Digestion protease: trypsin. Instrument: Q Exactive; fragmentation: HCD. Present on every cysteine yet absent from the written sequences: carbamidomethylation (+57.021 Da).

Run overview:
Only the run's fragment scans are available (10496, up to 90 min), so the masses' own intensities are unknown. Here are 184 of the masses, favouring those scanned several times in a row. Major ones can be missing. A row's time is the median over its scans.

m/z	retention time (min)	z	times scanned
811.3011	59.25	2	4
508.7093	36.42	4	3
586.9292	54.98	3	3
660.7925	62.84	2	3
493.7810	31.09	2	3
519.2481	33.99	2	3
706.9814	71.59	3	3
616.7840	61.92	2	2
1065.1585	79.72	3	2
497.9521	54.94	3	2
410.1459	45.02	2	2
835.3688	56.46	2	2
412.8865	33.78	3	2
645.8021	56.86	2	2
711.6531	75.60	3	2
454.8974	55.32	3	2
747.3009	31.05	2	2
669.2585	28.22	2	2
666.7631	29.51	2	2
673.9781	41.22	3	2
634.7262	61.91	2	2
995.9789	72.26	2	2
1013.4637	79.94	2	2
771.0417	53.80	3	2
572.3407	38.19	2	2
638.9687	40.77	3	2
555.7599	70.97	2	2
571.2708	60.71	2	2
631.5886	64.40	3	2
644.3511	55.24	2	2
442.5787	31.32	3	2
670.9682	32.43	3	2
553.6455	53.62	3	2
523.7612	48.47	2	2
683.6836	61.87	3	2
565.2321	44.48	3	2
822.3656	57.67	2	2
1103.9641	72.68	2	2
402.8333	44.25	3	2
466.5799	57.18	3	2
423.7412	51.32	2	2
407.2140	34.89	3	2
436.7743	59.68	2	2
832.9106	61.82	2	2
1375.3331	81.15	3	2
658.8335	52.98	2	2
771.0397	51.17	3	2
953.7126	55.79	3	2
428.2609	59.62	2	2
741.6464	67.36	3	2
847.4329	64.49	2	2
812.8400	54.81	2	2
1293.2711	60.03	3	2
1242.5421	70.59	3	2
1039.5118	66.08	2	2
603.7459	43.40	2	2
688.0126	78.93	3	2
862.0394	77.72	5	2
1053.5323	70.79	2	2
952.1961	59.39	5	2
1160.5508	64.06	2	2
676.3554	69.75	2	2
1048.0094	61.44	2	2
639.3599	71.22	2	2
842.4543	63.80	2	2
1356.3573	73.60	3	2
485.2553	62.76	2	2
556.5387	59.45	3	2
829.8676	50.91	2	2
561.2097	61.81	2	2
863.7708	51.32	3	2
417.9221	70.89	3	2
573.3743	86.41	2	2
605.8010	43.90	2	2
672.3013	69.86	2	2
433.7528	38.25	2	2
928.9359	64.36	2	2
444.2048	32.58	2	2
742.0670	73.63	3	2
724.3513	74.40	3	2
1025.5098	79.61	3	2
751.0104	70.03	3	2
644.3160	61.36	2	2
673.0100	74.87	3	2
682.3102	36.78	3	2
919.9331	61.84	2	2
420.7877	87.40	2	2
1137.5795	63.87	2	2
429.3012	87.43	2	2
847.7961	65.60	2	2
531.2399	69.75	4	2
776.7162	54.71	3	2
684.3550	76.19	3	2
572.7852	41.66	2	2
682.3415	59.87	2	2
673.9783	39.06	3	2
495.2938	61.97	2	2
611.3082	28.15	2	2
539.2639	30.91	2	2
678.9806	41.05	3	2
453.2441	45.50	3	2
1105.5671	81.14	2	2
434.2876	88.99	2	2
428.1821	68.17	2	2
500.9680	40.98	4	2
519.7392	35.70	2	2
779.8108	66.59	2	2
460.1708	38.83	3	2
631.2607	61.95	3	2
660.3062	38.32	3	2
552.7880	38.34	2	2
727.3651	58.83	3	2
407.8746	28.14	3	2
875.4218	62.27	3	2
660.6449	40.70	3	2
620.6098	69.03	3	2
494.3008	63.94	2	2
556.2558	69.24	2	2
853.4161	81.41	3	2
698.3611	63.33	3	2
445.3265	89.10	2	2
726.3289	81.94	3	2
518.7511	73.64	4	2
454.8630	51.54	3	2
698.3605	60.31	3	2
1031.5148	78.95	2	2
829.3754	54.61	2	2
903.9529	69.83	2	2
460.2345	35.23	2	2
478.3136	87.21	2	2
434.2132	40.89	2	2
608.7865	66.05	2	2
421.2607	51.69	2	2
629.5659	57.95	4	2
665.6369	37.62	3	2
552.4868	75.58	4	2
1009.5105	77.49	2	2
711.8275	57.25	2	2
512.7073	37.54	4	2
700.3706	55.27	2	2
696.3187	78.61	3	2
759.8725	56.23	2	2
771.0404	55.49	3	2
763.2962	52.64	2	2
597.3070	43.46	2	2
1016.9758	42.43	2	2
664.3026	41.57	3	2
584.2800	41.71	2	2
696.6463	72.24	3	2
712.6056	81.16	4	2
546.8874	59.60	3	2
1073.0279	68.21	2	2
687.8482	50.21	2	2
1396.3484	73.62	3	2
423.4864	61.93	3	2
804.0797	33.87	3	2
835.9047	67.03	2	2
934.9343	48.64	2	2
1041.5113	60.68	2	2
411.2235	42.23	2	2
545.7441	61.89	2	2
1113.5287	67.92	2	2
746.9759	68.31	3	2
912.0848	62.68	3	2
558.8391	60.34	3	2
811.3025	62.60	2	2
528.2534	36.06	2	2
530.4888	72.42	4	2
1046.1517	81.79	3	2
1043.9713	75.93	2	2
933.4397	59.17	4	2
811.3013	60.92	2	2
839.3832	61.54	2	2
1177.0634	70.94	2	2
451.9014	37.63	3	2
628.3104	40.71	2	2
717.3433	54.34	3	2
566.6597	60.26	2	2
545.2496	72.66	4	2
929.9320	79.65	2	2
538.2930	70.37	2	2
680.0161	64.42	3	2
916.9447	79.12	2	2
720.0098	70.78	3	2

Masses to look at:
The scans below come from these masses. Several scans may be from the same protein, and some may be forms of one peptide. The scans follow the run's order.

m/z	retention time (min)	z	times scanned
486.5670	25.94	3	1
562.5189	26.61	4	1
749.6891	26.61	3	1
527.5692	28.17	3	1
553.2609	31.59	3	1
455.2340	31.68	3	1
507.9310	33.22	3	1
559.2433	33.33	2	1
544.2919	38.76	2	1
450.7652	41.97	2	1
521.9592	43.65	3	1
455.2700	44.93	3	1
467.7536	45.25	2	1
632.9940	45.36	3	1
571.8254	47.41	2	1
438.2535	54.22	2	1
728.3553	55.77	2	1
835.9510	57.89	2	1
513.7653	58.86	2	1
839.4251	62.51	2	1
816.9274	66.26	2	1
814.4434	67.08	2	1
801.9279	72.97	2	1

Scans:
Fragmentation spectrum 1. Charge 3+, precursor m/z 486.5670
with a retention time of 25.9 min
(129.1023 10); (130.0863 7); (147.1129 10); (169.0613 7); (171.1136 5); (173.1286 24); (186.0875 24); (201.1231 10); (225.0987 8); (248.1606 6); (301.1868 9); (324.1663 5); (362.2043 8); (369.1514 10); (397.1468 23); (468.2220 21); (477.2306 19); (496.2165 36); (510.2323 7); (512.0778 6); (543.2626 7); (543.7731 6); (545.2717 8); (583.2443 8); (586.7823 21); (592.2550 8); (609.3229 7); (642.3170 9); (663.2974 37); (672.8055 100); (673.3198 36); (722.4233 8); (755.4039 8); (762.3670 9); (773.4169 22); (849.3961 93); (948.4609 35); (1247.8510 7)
Possible sequences: {"IGDSHVSVADDNTK": "near certain"}
Labelled peaks: [(672.81, "y13 2+"), (849.40, "y8"), (663.30, "y6"), (948.46, "y9"), (397.15, "GDSH internal"), (586.78, "y11 2+"), (477.23, "y4"), (147.11, "y1"), (129.10, "y1-H2O"), (762.37, "y7"), (592.26, "y5"), (362.20, "y3"), (225.10, "SH internal"), (543.26, "y10 2+"), (130.09, "y1-NH3"), (510.23, "b5"), (248.16, "y2"), (171.11, "b2"), (324.17, "SHV internal")]

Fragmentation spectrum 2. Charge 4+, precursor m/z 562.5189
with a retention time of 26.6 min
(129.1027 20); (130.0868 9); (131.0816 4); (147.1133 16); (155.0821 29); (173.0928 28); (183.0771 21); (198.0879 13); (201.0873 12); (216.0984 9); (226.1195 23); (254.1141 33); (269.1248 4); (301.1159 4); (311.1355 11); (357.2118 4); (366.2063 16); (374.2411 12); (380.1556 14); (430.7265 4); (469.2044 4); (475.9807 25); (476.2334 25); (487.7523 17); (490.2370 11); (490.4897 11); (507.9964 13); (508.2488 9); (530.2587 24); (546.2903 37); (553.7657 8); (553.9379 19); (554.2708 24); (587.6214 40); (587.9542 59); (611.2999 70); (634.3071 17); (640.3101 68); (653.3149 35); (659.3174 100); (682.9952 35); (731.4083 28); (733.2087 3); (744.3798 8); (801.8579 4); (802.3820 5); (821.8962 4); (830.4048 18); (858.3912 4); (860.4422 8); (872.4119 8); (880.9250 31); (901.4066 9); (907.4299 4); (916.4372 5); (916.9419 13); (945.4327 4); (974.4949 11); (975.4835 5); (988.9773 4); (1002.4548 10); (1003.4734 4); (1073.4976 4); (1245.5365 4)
Possible sequences: {"EAAGSATGDRDLENEGKGDQVK": "near certain"}
Labelled peaks: [(659.32, "y19 3+"), (611.30, "y17 3+"), (640.31, "y18 3+"), (587.95, "y16 3+ 13C"), (587.62, "y16 3+"), (546.29, "y5"), (683.00, "y20 3+"), (254.11, "b3-H2O"), (880.93, "y16 2+"), (173.09, "a2"), (731.41, "y7"), (554.27, "y15 3+ 13C"), (530.26, "y21 4+"), (183.08, "b2-H2O"), (129.10, "y1-H2O"), (553.94, "y15 3+"), (830.40, "y15 2+"), (487.75, "y9 2+"), (366.21, "y7 2+"), (147.11, "y1"), (198.09, "AGS-H2O internal"), (201.09, "b2"), (374.24, "y3"), (311.14, "b4-H2O"), (974.49, "y9"), (130.09, "y1-NH3"), (216.10, "AGS internal"), (872.41, "y16-NH3 2+"), (744.38, "y13 2+"), (860.44, "y8"), (916.44, "y17 2+"), (301.12, "NEG internal"), (821.90, "y15-NH3 2+"), (469.20, "b6-H2O"), (430.73, "y8 2+"), (357.21, "y3-NH3")]

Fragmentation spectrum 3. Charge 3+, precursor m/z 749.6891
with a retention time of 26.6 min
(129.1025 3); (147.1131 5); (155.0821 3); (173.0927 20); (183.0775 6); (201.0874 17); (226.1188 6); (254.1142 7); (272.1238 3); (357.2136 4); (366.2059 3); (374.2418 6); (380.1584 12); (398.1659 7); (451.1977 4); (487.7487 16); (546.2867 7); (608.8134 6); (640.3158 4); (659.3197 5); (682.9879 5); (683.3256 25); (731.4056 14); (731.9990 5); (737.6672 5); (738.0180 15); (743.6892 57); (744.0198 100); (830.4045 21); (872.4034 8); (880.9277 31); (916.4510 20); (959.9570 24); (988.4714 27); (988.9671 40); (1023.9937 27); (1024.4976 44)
Same neutral mass as scan 2, in a different charge state and at about the same time. Recurring here: that scan's y5, y7, y7 2+, y9 2+, y15 2+, y16 2+, y17 2+ and y19 3+.
Possible sequences: {"EAAGSATGDRDLENEGKGDQVK": "near certain"}
Labelled peaks: [(744.02, "prec-NH3 3+"), (743.69, "prec-H2O 3+"), (1024.50, "y20 2+ 13C"), (988.97, "y19 2+ 13C"), (880.93, "y16 2+"), (988.47, "y19 2+"), (1023.99, "y20 2+"), (959.96, "y18 2+"), (830.40, "y15 2+"), (173.09, "a2"), (916.45, "y17 2+"), (201.09, "b2"), (487.75, "y9 2+"), (731.41, "y7"), (872.40, "y16-NH3 2+"), (398.17, "b5-H2O"), (254.11, "b3-H2O"), (546.29, "y5"), (608.81, "y11 2+"), (374.24, "y3"), (183.08, "b2-H2O"), (147.11, "y1"), (659.32, "y19 3+"), (357.21, "y3-NH3"), (366.21, "y7 2+"), (129.10, "y1-H2O"), (272.12, "b3")]

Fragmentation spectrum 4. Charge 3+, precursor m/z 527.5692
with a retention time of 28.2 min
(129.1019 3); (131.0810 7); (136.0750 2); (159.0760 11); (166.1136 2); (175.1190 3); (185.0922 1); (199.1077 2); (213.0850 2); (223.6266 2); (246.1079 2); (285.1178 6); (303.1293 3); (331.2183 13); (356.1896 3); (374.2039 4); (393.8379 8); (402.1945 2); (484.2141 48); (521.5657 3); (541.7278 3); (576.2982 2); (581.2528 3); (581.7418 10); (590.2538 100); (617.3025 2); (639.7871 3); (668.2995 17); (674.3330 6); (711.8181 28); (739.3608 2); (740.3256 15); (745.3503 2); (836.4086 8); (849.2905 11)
Possible sequences: {"TGSGVPDYQDDDRR": "near certain"}
Labelled peaks: [(590.25, "y9 2+"), (484.21, "y7 2+"), (711.82, "y12 2+"), (668.30, "y11 2+"), (740.33, "y13 2+"), (331.22, "y2"), (159.08, "b2"), (581.74, "y9-NH3 2+"), (131.08, "a2"), (285.12, "b4-H2O"), (374.20, "a5"), (541.73, "y8 2+"), (303.13, "b4"), (639.79, "y10 2+"), (521.57, "prec-H2O 3+"), (581.25, "y9-H2O 2+"), (175.12, "y1"), (402.19, "b5"), (223.63, "y3 2+"), (213.09, "PD internal"), (166.11, "y2 2+"), (246.11, "b3"), (136.08, "imm Y"), (185.09, "PD-CO internal")]

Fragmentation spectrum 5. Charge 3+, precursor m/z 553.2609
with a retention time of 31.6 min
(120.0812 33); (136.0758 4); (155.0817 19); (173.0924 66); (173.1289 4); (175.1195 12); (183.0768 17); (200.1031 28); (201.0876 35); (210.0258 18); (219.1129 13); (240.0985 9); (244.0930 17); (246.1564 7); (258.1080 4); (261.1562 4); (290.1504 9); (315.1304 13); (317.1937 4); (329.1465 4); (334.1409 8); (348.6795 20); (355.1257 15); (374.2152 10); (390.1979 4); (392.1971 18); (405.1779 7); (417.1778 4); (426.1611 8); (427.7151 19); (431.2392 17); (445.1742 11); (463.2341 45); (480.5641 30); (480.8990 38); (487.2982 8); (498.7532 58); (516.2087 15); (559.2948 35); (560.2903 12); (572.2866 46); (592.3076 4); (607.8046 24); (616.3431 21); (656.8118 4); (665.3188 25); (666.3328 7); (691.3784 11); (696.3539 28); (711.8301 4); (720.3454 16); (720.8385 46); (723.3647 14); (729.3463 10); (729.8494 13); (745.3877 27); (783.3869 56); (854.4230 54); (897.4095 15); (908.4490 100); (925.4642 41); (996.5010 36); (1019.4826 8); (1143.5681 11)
Possible sequences: {"AEQDAFAAASHQNAAR": "near certain"}
Labelled peaks: [(173.09, "a2"), (498.75, "y10 2+"), (783.39, "y7"), (854.42, "y8"), (572.29, "y11 2+"), (720.84, "y14-NH3 2+"), (463.23, "y9 2+"), (925.46, "y9"), (996.50, "y10"), (201.09, "b2"), (559.29, "y5"), (120.08, "imm F"), (696.35, "y6"), (665.32, "y13 2+"), (607.80, "y12 2+"), (348.68, "y6 2+"), (427.72, "y8 2+"), (392.20, "y7 2+"), (244.09, "QD internal"), (431.24, "y4"), (183.08, "b2-H2O"), (720.35, "y14-H2O 2+"), (729.85, "y14 2+ 13C"), (219.11, "AF internal"), (315.13, "QDA internal"), (175.12, "y1"), (1143.57, "y11"), (729.35, "y14 2+"), (290.15, "AFA internal"), (240.10, "EQ-H2O internal"), (426.16, "b4-H2O"), (334.14, "DAF internal"), (405.18, "DAFA internal"), (246.16, "y2"), (656.81, "y13-NH3 2+"), (329.15, "b3"), (317.19, "y3"), (258.11, "EQ internal")]

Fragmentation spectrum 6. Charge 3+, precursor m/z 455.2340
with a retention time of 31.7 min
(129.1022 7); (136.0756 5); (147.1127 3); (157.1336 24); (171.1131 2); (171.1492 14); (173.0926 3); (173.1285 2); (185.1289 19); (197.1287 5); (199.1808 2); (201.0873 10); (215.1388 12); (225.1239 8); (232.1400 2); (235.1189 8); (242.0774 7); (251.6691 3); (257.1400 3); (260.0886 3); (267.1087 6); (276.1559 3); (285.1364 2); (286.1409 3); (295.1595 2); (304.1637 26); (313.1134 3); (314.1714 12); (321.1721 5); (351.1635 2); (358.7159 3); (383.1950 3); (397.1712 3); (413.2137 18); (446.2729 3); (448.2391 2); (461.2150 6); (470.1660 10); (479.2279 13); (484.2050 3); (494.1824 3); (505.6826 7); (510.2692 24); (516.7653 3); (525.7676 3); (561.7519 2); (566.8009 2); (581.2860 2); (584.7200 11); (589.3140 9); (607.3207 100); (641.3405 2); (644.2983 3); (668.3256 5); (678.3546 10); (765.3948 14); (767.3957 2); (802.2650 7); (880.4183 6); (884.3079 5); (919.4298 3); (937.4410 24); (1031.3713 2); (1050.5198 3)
Possible sequences: {"LAELGDSAPPHEK": "near certain"}
Labelled peaks: [(607.32, "y5"), (304.16, "y5 2+"), (937.44, "y9"), (157.13, "a2"), (510.27, "y4"), (185.13, "b2"), (413.21, "y3"), (765.39, "y7"), (314.17, "b3"), (678.35, "y6"), (201.09, "AE internal"), (589.31, "y5-H2O"), (235.12, "PH internal"), (129.10, "y1-H2O"), (242.08, "GDS-H2O internal"), (267.11, "HE internal"), (461.22, "PPHE internal"), (880.42, "y8"), (668.33, "b7-H2O"), (173.09, "AE-CO internal"), (276.16, "y2"), (286.14, "LGD internal"), (516.77, "y10-H2O 2+"), (525.77, "y10 2+"), (383.20, "y7 2+"), (1050.52, "y10"), (147.11, "y1"), (260.09, "GDS internal"), (919.43, "y9-H2O"), (295.16, "y5-H2O 2+"), (581.29, "b6-H2O"), (171.11, "LG internal")]

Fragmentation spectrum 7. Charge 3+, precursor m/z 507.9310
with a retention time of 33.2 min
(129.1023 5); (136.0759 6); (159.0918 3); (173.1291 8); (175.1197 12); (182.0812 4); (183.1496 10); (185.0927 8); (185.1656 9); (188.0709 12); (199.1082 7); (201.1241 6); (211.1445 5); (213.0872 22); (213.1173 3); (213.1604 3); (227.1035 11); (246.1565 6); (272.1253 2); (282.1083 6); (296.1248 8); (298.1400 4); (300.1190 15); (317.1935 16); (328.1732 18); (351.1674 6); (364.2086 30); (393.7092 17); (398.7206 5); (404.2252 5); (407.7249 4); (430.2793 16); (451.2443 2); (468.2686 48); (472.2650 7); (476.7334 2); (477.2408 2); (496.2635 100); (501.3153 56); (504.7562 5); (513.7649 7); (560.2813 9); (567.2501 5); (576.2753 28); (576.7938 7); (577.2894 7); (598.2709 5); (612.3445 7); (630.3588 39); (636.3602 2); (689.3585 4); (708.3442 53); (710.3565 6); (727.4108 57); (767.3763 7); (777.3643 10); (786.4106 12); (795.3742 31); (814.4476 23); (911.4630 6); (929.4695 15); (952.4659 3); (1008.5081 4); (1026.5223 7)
Possible sequences: {"RGGGPAPDSPEAIAAR": "near certain"}
Labelled peaks: [(496.26, "b6"), (727.41, "y7"), (501.32, "y5"), (708.34, "b8"), (468.27, "a6"), (630.36, "y6"), (795.37, "b9"), (364.21, "y7 2+"), (814.45, "y8"), (213.09, "PD internal"), (328.17, "b4"), (430.28, "y4"), (317.19, "y3"), (929.47, "y9"), (300.12, "PDS internal"), (175.12, "y1"), (227.10, "PE internal"), (777.36, "b9-H2O"), (185.09, "SP internal"), (513.76, "y10 2+"), (199.11, "PE-CO internal"), (1026.52, "y10"), (612.34, "y6-H2O"), (767.38, "a9"), (246.16, "y2"), (911.46, "y9-H2O"), (282.11, "PDS-H2O internal"), (398.72, "y8-H2O 2+"), (504.76, "y10-H2O 2+"), (298.14, "PEA internal"), (1008.51, "y10-H2O"), (407.72, "y8 2+"), (213.12, "b5 2+")]

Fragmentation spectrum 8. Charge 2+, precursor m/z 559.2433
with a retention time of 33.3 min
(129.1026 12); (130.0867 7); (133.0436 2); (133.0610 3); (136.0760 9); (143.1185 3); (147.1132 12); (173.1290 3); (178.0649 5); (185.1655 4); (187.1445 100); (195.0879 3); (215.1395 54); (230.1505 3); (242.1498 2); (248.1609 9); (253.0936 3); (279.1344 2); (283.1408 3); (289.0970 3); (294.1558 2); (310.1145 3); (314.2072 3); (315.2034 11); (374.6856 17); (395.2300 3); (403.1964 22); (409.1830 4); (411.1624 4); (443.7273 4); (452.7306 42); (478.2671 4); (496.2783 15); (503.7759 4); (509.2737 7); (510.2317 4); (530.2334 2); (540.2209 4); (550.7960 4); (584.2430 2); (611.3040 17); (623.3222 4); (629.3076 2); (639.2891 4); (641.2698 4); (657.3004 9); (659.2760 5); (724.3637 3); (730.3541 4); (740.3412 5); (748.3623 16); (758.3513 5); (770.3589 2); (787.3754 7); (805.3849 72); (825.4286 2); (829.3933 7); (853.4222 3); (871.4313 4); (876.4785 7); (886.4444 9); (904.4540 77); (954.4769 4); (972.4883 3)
Possible sequences: {"CQGYMYPAK": "very likely"}
Labelled peaks: [(129.10, "y1-H2O"), (147.11, "y1"), (315.20, "y3"), (136.08, "imm Y"), (829.39, "y7"), (130.09, "y1-NH3"), (478.27, "y4"), (289.10, "b2"), (133.04, "a1")]

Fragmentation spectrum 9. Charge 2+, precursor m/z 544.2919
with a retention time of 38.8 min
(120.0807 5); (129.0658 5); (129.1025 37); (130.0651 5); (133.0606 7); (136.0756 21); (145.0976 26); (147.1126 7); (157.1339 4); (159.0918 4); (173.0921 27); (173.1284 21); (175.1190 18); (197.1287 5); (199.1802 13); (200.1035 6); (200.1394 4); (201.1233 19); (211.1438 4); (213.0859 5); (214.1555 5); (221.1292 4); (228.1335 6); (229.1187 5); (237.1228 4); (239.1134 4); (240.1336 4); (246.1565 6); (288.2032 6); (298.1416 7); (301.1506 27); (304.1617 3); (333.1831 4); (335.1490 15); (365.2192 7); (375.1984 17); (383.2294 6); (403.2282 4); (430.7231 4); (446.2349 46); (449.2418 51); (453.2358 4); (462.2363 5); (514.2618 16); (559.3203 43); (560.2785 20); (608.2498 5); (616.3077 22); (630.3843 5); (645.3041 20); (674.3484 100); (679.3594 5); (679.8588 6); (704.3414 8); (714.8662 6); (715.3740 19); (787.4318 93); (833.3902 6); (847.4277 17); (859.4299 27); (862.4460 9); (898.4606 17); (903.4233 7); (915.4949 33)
Possible sequences: {"TAQIDIAAER": "near certain"}
Labelled peaks: [(674.35, "y6"), (787.43, "y7"), (449.24, "y8-H2O 2+"), (446.23, "y4"), (559.32, "y5"), (915.49, "y8"), (301.15, "b3"), (173.09, "b2"), (145.10, "a2"), (201.12, "ID-CO internal"), (175.12, "y1"), (375.20, "y3"), (898.46, "y8-NH3"), (200.10, "AQ internal"), (229.12, "ID internal"), (304.16, "y2")]

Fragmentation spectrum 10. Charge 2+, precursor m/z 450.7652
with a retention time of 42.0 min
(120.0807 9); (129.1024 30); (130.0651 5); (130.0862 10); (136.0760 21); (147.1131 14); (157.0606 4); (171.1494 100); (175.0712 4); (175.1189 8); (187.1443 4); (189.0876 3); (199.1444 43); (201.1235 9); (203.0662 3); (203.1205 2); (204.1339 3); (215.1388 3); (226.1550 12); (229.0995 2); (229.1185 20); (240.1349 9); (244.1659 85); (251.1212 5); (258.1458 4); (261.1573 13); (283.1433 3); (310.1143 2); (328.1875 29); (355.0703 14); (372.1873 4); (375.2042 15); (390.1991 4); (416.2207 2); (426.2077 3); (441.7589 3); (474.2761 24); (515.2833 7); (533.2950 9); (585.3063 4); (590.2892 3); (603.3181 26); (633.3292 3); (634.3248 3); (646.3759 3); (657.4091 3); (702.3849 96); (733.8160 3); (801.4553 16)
Possible sequences: {"VVVEVMPK": "near certain"}
Labelled peaks: [(171.15, "a2"), (702.38, "y6"), (244.17, "y2"), (199.14, "b2"), (129.10, "y1-H2O"), (328.19, "VVE internal"), (603.32, "y5"), (474.28, "y4"), (229.12, "VE internal"), (801.46, "y7"), (375.20, "y3"), (147.11, "y1"), (226.16, "y2-H2O"), (130.09, "y1-NH3"), (201.12, "VE-CO internal"), (585.31, "y5-H2O"), (441.76, "prec-H2O 2+"), (229.10, "MP internal")]

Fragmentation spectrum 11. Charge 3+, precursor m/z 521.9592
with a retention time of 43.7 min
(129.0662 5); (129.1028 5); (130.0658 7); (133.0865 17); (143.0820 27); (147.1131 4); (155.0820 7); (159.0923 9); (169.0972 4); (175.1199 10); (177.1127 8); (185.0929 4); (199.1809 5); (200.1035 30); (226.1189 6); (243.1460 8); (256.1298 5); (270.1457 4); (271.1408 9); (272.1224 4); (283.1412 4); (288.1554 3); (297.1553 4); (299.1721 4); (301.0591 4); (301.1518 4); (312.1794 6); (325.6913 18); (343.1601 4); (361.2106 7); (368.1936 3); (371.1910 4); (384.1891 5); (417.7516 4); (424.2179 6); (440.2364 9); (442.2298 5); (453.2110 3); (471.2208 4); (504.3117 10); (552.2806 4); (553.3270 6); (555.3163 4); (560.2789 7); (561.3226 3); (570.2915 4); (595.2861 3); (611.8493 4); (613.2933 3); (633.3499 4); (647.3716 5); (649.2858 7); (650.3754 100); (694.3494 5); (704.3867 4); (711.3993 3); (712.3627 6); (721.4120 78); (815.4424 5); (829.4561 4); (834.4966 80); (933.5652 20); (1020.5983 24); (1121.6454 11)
Possible sequences: {"AAGAATTSVIAPLQHR": "near certain"}
Labelled peaks: [(650.38, "y5"), (834.50, "y7"), (721.41, "y6"), (200.10, "b3"), (143.08, "b2"), (1020.60, "y9"), (933.57, "y8"), (325.69, "y5 2+"), (1121.65, "y10"), (175.12, "y1"), (271.14, "b4"), (440.24, "y3"), (243.15, "a4"), (361.21, "y6 2+"), (312.18, "y2"), (553.33, "y4"), (712.36, "b9-H2O"), (129.07, "AG internal"), (647.37, "y12 2+"), (611.85, "y11 2+"), (270.15, "TSV-H2O internal"), (633.35, "y5-NH3"), (169.10, "AP internal"), (704.39, "y6-NH3"), (301.15, "GAAT internal"), (417.75, "y7 2+"), (711.40, "y14 2+"), (561.32, "y10 2+"), (613.29, "b8-H2O"), (288.16, "TSV internal")]

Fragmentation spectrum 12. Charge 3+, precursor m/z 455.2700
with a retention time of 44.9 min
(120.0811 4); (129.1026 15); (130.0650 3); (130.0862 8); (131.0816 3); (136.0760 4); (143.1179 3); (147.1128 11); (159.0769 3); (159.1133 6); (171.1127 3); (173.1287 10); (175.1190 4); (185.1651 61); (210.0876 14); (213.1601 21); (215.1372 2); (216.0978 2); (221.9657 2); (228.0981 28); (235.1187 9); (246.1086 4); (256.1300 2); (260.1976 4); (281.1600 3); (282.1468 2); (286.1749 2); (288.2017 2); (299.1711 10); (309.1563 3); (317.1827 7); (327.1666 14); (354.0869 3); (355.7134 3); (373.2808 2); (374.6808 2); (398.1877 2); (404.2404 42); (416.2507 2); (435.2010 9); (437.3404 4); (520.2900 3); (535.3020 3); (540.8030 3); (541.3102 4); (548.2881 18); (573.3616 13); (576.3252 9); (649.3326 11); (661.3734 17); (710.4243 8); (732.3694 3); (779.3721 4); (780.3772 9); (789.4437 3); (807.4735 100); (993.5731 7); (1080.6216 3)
Possible sequences: {"IVASSVPHAEILK": "near certain"}
Labelled peaks: [(807.47, "y7"), (185.17, "a2"), (404.24, "y7 2+"), (228.10, "ASS-H2O internal"), (213.16, "b2"), (129.10, "y1-H2O"), (573.36, "y5"), (147.11, "y1"), (235.12, "PH internal"), (435.20, "PHAE internal"), (576.33, "y11 2+"), (130.09, "y1-NH3"), (710.42, "y6"), (993.57, "y9"), (260.20, "y2"), (246.11, "ASS internal"), (143.12, "VA-CO internal"), (159.08, "AS internal"), (355.71, "y6 2+"), (131.08, "AS-CO internal"), (540.80, "y10 2+"), (171.11, "VA internal"), (373.28, "y3")]

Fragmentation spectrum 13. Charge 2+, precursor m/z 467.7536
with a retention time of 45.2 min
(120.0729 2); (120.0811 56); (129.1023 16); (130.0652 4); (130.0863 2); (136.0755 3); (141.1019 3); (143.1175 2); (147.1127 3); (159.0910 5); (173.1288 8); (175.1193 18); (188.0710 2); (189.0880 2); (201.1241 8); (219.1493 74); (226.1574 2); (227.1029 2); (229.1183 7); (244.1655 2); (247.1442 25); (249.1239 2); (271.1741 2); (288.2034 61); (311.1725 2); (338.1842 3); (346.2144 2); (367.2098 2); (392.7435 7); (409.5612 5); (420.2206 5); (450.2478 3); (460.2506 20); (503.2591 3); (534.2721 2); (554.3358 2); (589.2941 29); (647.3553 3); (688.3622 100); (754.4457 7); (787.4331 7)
Possible sequences: {"FVVESPTR": "near certain"}
Labelled peaks: [(688.36, "y6"), (219.15, "a2"), (120.08, "imm F"), (589.29, "y5"), (247.14, "b2"), (460.25, "y4"), (175.12, "y1"), (201.12, "VE-CO internal"), (787.43, "y7"), (229.12, "VE internal"), (346.21, "b3")]

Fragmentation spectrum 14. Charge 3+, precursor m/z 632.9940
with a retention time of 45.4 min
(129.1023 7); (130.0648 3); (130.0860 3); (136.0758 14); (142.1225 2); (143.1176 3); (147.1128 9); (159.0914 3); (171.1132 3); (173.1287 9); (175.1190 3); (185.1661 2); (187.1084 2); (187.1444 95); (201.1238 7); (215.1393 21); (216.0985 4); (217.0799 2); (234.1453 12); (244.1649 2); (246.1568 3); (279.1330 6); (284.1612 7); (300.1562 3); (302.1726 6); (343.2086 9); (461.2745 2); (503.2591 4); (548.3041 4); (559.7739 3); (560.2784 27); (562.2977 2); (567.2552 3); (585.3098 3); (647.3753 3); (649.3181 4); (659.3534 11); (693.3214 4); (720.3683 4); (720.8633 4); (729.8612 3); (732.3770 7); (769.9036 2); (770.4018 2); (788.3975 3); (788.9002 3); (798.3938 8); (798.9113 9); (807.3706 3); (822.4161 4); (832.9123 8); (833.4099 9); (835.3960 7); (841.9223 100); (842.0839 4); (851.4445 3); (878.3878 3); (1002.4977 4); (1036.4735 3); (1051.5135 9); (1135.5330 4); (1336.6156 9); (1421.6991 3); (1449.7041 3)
Possible sequences: {"TISGVYRDEAGTVSNISK": "near certain"}
Labelled peaks: [(841.92, "y16 2+"), (187.14, "a2"), (215.14, "b2"), (136.08, "imm Y"), (234.15, "y2"), (833.41, "y16-NH3 2+"), (147.11, "y1"), (173.13, "IS-CO internal"), (832.91, "y16-H2O 2+"), (798.39, "y15 2+"), (129.10, "y1-H2O"), (201.12, "IS internal"), (284.16, "b3-H2O"), (302.17, "b3"), (720.86, "y13 2+ 13C"), (720.37, "y13 2+"), (548.30, "y5"), (503.26, "y10 2+"), (1421.70, "y13-H2O"), (647.38, "y6"), (130.09, "y1-NH3"), (770.40, "y14 2+ 13C"), (769.90, "y14 2+"), (187.11, "VS internal"), (461.27, "y4")]

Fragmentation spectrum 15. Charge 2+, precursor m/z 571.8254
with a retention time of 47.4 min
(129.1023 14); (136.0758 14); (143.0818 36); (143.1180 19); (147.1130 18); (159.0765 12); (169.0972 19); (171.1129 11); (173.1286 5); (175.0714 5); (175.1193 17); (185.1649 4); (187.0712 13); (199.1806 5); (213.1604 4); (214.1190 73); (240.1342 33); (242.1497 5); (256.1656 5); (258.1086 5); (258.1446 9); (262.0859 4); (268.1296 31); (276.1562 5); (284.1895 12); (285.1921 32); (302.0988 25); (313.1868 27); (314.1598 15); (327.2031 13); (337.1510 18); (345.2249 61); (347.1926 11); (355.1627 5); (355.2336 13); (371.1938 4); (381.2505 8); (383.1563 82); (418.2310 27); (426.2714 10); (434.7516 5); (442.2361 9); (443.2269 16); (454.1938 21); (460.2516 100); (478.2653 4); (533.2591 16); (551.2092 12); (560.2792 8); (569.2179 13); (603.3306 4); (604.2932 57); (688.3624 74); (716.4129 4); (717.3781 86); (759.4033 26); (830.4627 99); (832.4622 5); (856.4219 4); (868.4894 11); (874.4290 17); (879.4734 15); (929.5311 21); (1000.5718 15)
Possible sequences: {"AAAVLLADAAEK": "near certain"}
Labelled peaks: [(830.46, "y8"), (717.38, "y7"), (214.12, "b3"), (604.29, "y6"), (143.08, "b2"), (285.19, "a4"), (418.23, "y4"), (313.19, "b4"), (929.53, "y9"), (147.11, "y1"), (533.26, "y5"), (1000.57, "y10"), (129.10, "y1-H2O"), (355.23, "AAVL internal"), (347.19, "y3"), (426.27, "b5"), (258.14, "y2-H2O"), (258.11, "ADA internal"), (276.16, "y2"), (242.15, "AAV internal"), (371.19, "LADA internal")]

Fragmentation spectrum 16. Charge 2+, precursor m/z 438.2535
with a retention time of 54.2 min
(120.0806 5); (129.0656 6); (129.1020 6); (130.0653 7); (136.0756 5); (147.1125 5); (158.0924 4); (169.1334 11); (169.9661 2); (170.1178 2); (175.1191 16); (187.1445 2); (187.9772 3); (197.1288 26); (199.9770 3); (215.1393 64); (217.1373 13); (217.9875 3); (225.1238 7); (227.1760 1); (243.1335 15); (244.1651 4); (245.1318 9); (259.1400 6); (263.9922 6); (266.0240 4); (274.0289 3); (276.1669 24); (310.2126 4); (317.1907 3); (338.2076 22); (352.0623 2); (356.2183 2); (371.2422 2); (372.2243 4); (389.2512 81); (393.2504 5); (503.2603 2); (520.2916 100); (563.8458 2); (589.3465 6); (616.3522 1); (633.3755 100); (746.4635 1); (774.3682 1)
Possible sequences: {"EILMLTR": "near certain"}
Labelled peaks: [(633.38, "y5"), (520.29, "y4"), (389.25, "y3"), (215.14, "a2"), (276.17, "y2"), (338.21, "b3-H2O"), (175.12, "y1"), (243.13, "b2"), (217.14, "LM-CO internal"), (245.13, "LM internal"), (225.12, "b2-H2O"), (259.14, "y2-NH3"), (372.22, "y3-NH3"), (158.09, "y1-NH3"), (317.19, "y5 2+"), (356.22, "b3"), (503.26, "y4-NH3"), (371.24, "y3-H2O"), (746.46, "y6"), (616.35, "y5-NH3"), (227.18, "IL internal")]

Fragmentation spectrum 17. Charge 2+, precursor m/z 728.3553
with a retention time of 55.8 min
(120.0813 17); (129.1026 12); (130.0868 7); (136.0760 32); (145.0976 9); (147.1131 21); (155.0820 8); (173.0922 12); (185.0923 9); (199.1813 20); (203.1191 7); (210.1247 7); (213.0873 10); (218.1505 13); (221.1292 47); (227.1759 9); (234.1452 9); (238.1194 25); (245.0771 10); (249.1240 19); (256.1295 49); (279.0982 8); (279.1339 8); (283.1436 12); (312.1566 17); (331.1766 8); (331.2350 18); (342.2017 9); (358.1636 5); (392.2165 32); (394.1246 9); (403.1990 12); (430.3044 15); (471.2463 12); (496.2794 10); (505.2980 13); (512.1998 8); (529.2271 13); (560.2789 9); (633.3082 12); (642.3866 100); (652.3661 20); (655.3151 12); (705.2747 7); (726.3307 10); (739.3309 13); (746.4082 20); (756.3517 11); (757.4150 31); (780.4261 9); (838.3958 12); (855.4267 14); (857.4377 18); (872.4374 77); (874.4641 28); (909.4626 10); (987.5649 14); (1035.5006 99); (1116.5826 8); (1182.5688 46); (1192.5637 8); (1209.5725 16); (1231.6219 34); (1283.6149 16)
Possible sequences: {"ATTFYDDPDVLAK": "near certain"}
Labelled peaks: [(642.39, "y6"), (1035.50, "y9"), (872.44, "y8"), (256.13, "b3-H2O"), (221.13, "TF-CO internal"), (1182.57, "y10"), (136.08, "imm Y"), (757.42, "y7"), (147.11, "y1"), (249.12, "TF internal"), (331.24, "y3"), (120.08, "imm F"), (312.16, "PDV internal"), (1283.61, "y11"), (430.30, "y4"), (218.15, "y2"), (129.10, "y1-H2O"), (633.31, "y11-H2O 2+"), (173.09, "b2"), (403.20, "b4-H2O"), (213.09, "DP internal"), (496.28, "PDVLA internal"), (394.12, "YDD internal"), (145.10, "a2"), (185.09, "DP-CO internal"), (155.08, "b2-H2O"), (279.10, "YD internal"), (130.09, "y1-NH3")]

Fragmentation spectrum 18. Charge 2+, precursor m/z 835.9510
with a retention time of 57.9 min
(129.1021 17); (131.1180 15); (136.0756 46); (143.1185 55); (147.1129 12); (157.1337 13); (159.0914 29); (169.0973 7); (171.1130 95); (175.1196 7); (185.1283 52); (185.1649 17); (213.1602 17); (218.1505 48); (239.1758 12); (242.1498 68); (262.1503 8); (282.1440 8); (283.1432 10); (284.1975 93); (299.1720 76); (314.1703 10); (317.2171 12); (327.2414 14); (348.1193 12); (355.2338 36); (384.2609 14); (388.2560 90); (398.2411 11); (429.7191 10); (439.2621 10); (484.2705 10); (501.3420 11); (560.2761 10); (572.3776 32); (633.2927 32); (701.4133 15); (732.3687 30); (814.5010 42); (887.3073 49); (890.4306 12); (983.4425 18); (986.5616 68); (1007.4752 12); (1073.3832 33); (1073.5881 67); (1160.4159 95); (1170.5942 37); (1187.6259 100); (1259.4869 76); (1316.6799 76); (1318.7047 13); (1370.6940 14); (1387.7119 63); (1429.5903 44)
Possible sequences: {"AVLAENSGDLEAIAVAK": "near certain"}
Labelled peaks: [(1187.63, "y12"), (171.11, "b2"), (284.20, "b3"), (388.26, "y4"), (1316.68, "y13"), (986.56, "y10"), (242.15, "AVA internal"), (1073.59, "y11"), (1387.71, "y14"), (143.12, "a2"), (185.13, "LA internal"), (218.15, "y2"), (814.50, "y8"), (1170.59, "y12-NH3"), (355.23, "b4"), (572.38, "y6"), (129.10, "y1-H2O"), (185.16, "VL-CO internal"), (213.16, "VL internal"), (701.41, "y7"), (327.24, "a4"), (1370.69, "y14-NH3"), (157.13, "LA-CO internal"), (147.11, "y1"), (317.22, "y3"), (501.34, "y5"), (484.27, "b5"), (314.17, "LAE internal")]

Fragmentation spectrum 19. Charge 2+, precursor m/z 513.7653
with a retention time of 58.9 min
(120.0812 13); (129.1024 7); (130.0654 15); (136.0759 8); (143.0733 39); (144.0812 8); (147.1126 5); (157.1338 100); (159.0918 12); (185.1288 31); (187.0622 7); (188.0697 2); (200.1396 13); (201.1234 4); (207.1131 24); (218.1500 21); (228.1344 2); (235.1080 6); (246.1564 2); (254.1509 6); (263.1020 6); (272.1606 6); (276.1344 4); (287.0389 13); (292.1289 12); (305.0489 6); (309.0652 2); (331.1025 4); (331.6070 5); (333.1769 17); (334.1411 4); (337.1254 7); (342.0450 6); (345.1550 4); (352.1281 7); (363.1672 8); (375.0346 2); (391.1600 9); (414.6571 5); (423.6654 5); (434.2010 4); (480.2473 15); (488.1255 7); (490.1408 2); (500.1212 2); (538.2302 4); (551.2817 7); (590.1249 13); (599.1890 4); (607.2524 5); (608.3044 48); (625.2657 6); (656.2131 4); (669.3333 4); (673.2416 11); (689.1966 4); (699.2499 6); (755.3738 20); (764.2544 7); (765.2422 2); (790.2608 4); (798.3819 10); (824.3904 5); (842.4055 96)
Possible sequences: {"AISFGAFDAK": "near certain"}
Labelled peaks: [(157.13, "a2"), (842.41, "y8"), (608.30, "y6"), (185.13, "b2"), (207.11, "SF-CO internal"), (218.15, "y2"), (755.37, "y7"), (333.18, "y3"), (480.25, "y4"), (120.08, "imm F"), (200.14, "y2-H2O"), (292.13, "SFG internal"), (391.16, "GAFD internal"), (363.17, "SFGA internal"), (551.28, "y5"), (129.10, "y1-H2O"), (263.10, "FD internal"), (254.15, "b3-H2O"), (235.11, "SF internal"), (272.16, "b3"), (147.11, "y1"), (824.39, "y8-H2O"), (201.12, "y2-NH3"), (276.13, "FGA internal"), (334.14, "AFD internal")]

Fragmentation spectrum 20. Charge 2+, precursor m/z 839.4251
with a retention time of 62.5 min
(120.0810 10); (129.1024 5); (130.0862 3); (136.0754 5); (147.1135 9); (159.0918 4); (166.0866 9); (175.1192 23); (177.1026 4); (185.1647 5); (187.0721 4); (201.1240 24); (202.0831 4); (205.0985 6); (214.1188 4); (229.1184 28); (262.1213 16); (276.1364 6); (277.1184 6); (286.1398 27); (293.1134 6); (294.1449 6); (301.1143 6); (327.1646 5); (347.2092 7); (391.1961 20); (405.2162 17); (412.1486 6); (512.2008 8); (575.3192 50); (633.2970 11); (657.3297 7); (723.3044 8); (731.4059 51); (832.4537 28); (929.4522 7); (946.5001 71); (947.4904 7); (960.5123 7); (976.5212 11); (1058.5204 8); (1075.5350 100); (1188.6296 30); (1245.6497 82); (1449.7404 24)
Possible sequences: {"VEGFGLENTGVALTDR": "near certain"}
Labelled peaks: [(1075.54, "y10"), (1245.65, "y12"), (946.50, "y9"), (731.41, "y7"), (575.32, "y5"), (1188.63, "y11"), (229.12, "b2"), (832.45, "y8"), (286.14, "b3"), (201.12, "a2"), (1449.74, "y14"), (175.12, "y1"), (391.20, "y3"), (262.12, "GFG internal"), (120.08, "imm F"), (1058.52, "y10-NH3"), (929.45, "b9-H2O"), (205.10, "GF internal"), (177.10, "GF-CO internal"), (187.07, "EG internal")]

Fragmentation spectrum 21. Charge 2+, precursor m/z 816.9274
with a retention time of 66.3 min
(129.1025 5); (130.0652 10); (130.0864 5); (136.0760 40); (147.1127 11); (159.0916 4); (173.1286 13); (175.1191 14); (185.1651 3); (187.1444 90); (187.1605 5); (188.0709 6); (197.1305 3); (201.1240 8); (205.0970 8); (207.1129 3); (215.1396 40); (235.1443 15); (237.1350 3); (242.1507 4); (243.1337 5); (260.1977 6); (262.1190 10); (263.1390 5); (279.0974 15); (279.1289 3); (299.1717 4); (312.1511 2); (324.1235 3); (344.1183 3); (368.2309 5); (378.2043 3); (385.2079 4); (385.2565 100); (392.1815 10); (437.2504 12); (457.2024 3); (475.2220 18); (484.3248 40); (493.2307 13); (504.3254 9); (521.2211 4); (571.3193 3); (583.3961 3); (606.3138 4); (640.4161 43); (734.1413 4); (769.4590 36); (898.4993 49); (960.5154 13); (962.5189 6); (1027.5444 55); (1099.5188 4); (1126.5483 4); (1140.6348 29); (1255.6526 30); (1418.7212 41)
Possible sequences: {"TIYDLEEEGVVPLR": "near certain"}
Labelled peaks: [(385.26, "y3"), (187.14, "a2"), (1027.54, "y9"), (898.50, "y8"), (640.42, "y6"), (1418.72, "y12"), (484.32, "y4"), (215.14, "b2"), (136.08, "imm Y"), (769.46, "y7"), (1255.65, "y11"), (1140.63, "y10"), (475.22, "b4-H2O"), (279.10, "YD internal"), (175.12, "y1"), (493.23, "b4"), (392.18, "IYD internal"), (368.23, "y3-NH3"), (243.13, "LE internal"), (385.21, "EGVV internal"), (606.31, "b5"), (378.20, "b3"), (583.40, "y5"), (197.13, "b2-H2O")]

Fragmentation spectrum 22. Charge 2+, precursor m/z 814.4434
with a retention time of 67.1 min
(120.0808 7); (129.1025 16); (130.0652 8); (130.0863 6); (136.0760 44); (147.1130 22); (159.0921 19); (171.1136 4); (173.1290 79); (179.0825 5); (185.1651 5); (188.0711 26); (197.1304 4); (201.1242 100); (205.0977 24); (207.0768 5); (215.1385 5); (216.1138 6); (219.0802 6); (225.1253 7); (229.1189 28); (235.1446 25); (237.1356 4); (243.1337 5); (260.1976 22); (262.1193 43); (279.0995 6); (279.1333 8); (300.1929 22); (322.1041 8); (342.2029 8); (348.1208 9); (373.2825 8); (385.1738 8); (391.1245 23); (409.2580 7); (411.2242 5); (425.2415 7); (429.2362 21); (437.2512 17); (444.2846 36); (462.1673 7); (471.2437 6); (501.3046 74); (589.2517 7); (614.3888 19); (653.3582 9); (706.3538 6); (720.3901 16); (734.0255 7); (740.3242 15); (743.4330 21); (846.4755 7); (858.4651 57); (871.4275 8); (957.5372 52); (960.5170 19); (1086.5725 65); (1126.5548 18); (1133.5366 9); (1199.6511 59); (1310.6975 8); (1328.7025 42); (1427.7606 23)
Possible sequences: {"TVVELEVDEIGPSLK": "near certain"}
Labelled peaks: [(201.12, "b2"), (173.13, "a2"), (501.30, "y5"), (1086.57, "y10"), (1199.65, "y11"), (858.47, "y8"), (957.54, "y9"), (1328.70, "y12"), (444.28, "y4"), (229.12, "VE internal"), (1427.76, "y13"), (147.11, "y1"), (260.20, "y2"), (300.19, "b3"), (743.43, "y7"), (429.24, "b4"), (614.39, "y6"), (129.10, "y1-H2O"), (653.36, "b6-H2O"), (1310.70, "y12-H2O"), (342.20, "VEL internal"), (225.13, "EL-H2O internal"), (471.24, "VELE internal"), (130.09, "y1-NH3"), (411.22, "b4-H2O"), (243.13, "EL internal"), (215.14, "EL-CO internal"), (171.11, "IG internal")]

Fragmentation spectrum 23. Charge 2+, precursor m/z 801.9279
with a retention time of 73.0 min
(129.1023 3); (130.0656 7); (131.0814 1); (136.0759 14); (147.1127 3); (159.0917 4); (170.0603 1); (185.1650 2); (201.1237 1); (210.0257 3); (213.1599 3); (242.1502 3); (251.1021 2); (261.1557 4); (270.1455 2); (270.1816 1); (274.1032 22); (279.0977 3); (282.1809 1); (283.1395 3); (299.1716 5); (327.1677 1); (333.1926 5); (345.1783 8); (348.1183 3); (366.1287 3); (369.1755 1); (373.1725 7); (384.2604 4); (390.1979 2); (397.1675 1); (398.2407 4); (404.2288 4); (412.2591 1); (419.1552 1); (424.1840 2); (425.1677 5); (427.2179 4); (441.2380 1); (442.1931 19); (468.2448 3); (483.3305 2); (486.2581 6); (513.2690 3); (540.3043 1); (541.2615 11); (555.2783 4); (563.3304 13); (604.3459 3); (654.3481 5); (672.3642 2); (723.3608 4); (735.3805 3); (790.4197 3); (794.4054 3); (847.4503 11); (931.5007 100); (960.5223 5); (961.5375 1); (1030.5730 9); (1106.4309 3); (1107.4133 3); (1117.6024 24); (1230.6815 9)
Possible sequences: {"TGDVLSVPVGDAFLGR": "very likely"}
Labelled peaks: [(931.50, "y9"), (1117.60, "y11"), (274.10, "b3"), (563.33, "y5"), (1030.57, "y10"), (1230.68, "y12"), (345.18, "a4"), (373.17, "b4"), (486.26, "b5"), (654.35, "b7-H2O"), (555.28, "b6-H2O"), (468.24, "b5-H2O"), (213.16, "VL internal"), (735.38, "y7"), (672.36, "b7"), (185.17, "VL-CO internal"), (369.18, "PVGD internal"), (201.12, "LS internal"), (131.08, "a2")]

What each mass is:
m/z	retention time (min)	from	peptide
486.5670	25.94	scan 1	IGDSHVSVADDNTK
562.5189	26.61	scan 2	EAAGSATGDRDLENEGKGDQVK
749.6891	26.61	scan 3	EAAGSATGDRDLENEGKGDQVK
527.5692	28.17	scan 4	TGSGVPDYQDDDRR
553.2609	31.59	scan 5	AEQDAFAAASHQNAAR
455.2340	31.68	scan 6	LAELGDSAPPHEK
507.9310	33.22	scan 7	RGGGPAPDSPEAIAAR
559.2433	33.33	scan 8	CQGYMYPAK
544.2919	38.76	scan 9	TAQIDIAAER
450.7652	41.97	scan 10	VVVEVMPK
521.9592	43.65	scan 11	AAGAATTSVIAPLQHR
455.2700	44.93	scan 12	IVASSVPHAEILK
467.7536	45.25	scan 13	FVVESPTR
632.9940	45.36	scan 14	TISGVYRDEAGTVSNISK
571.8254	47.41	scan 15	AAAVLLADAAEK
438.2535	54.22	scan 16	EILMLTR
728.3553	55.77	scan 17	ATTFYDDPDVLAK
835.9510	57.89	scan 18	AVLAENSGDLEAIAVAK
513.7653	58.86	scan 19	AISFGAFDAK
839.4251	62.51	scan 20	VEGFGLENTGVALTDR
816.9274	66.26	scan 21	TIYDLEEEGVVPLR
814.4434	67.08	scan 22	TVVELEVDEIGPSLK
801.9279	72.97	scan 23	TGDVLSVPVGDAFLGR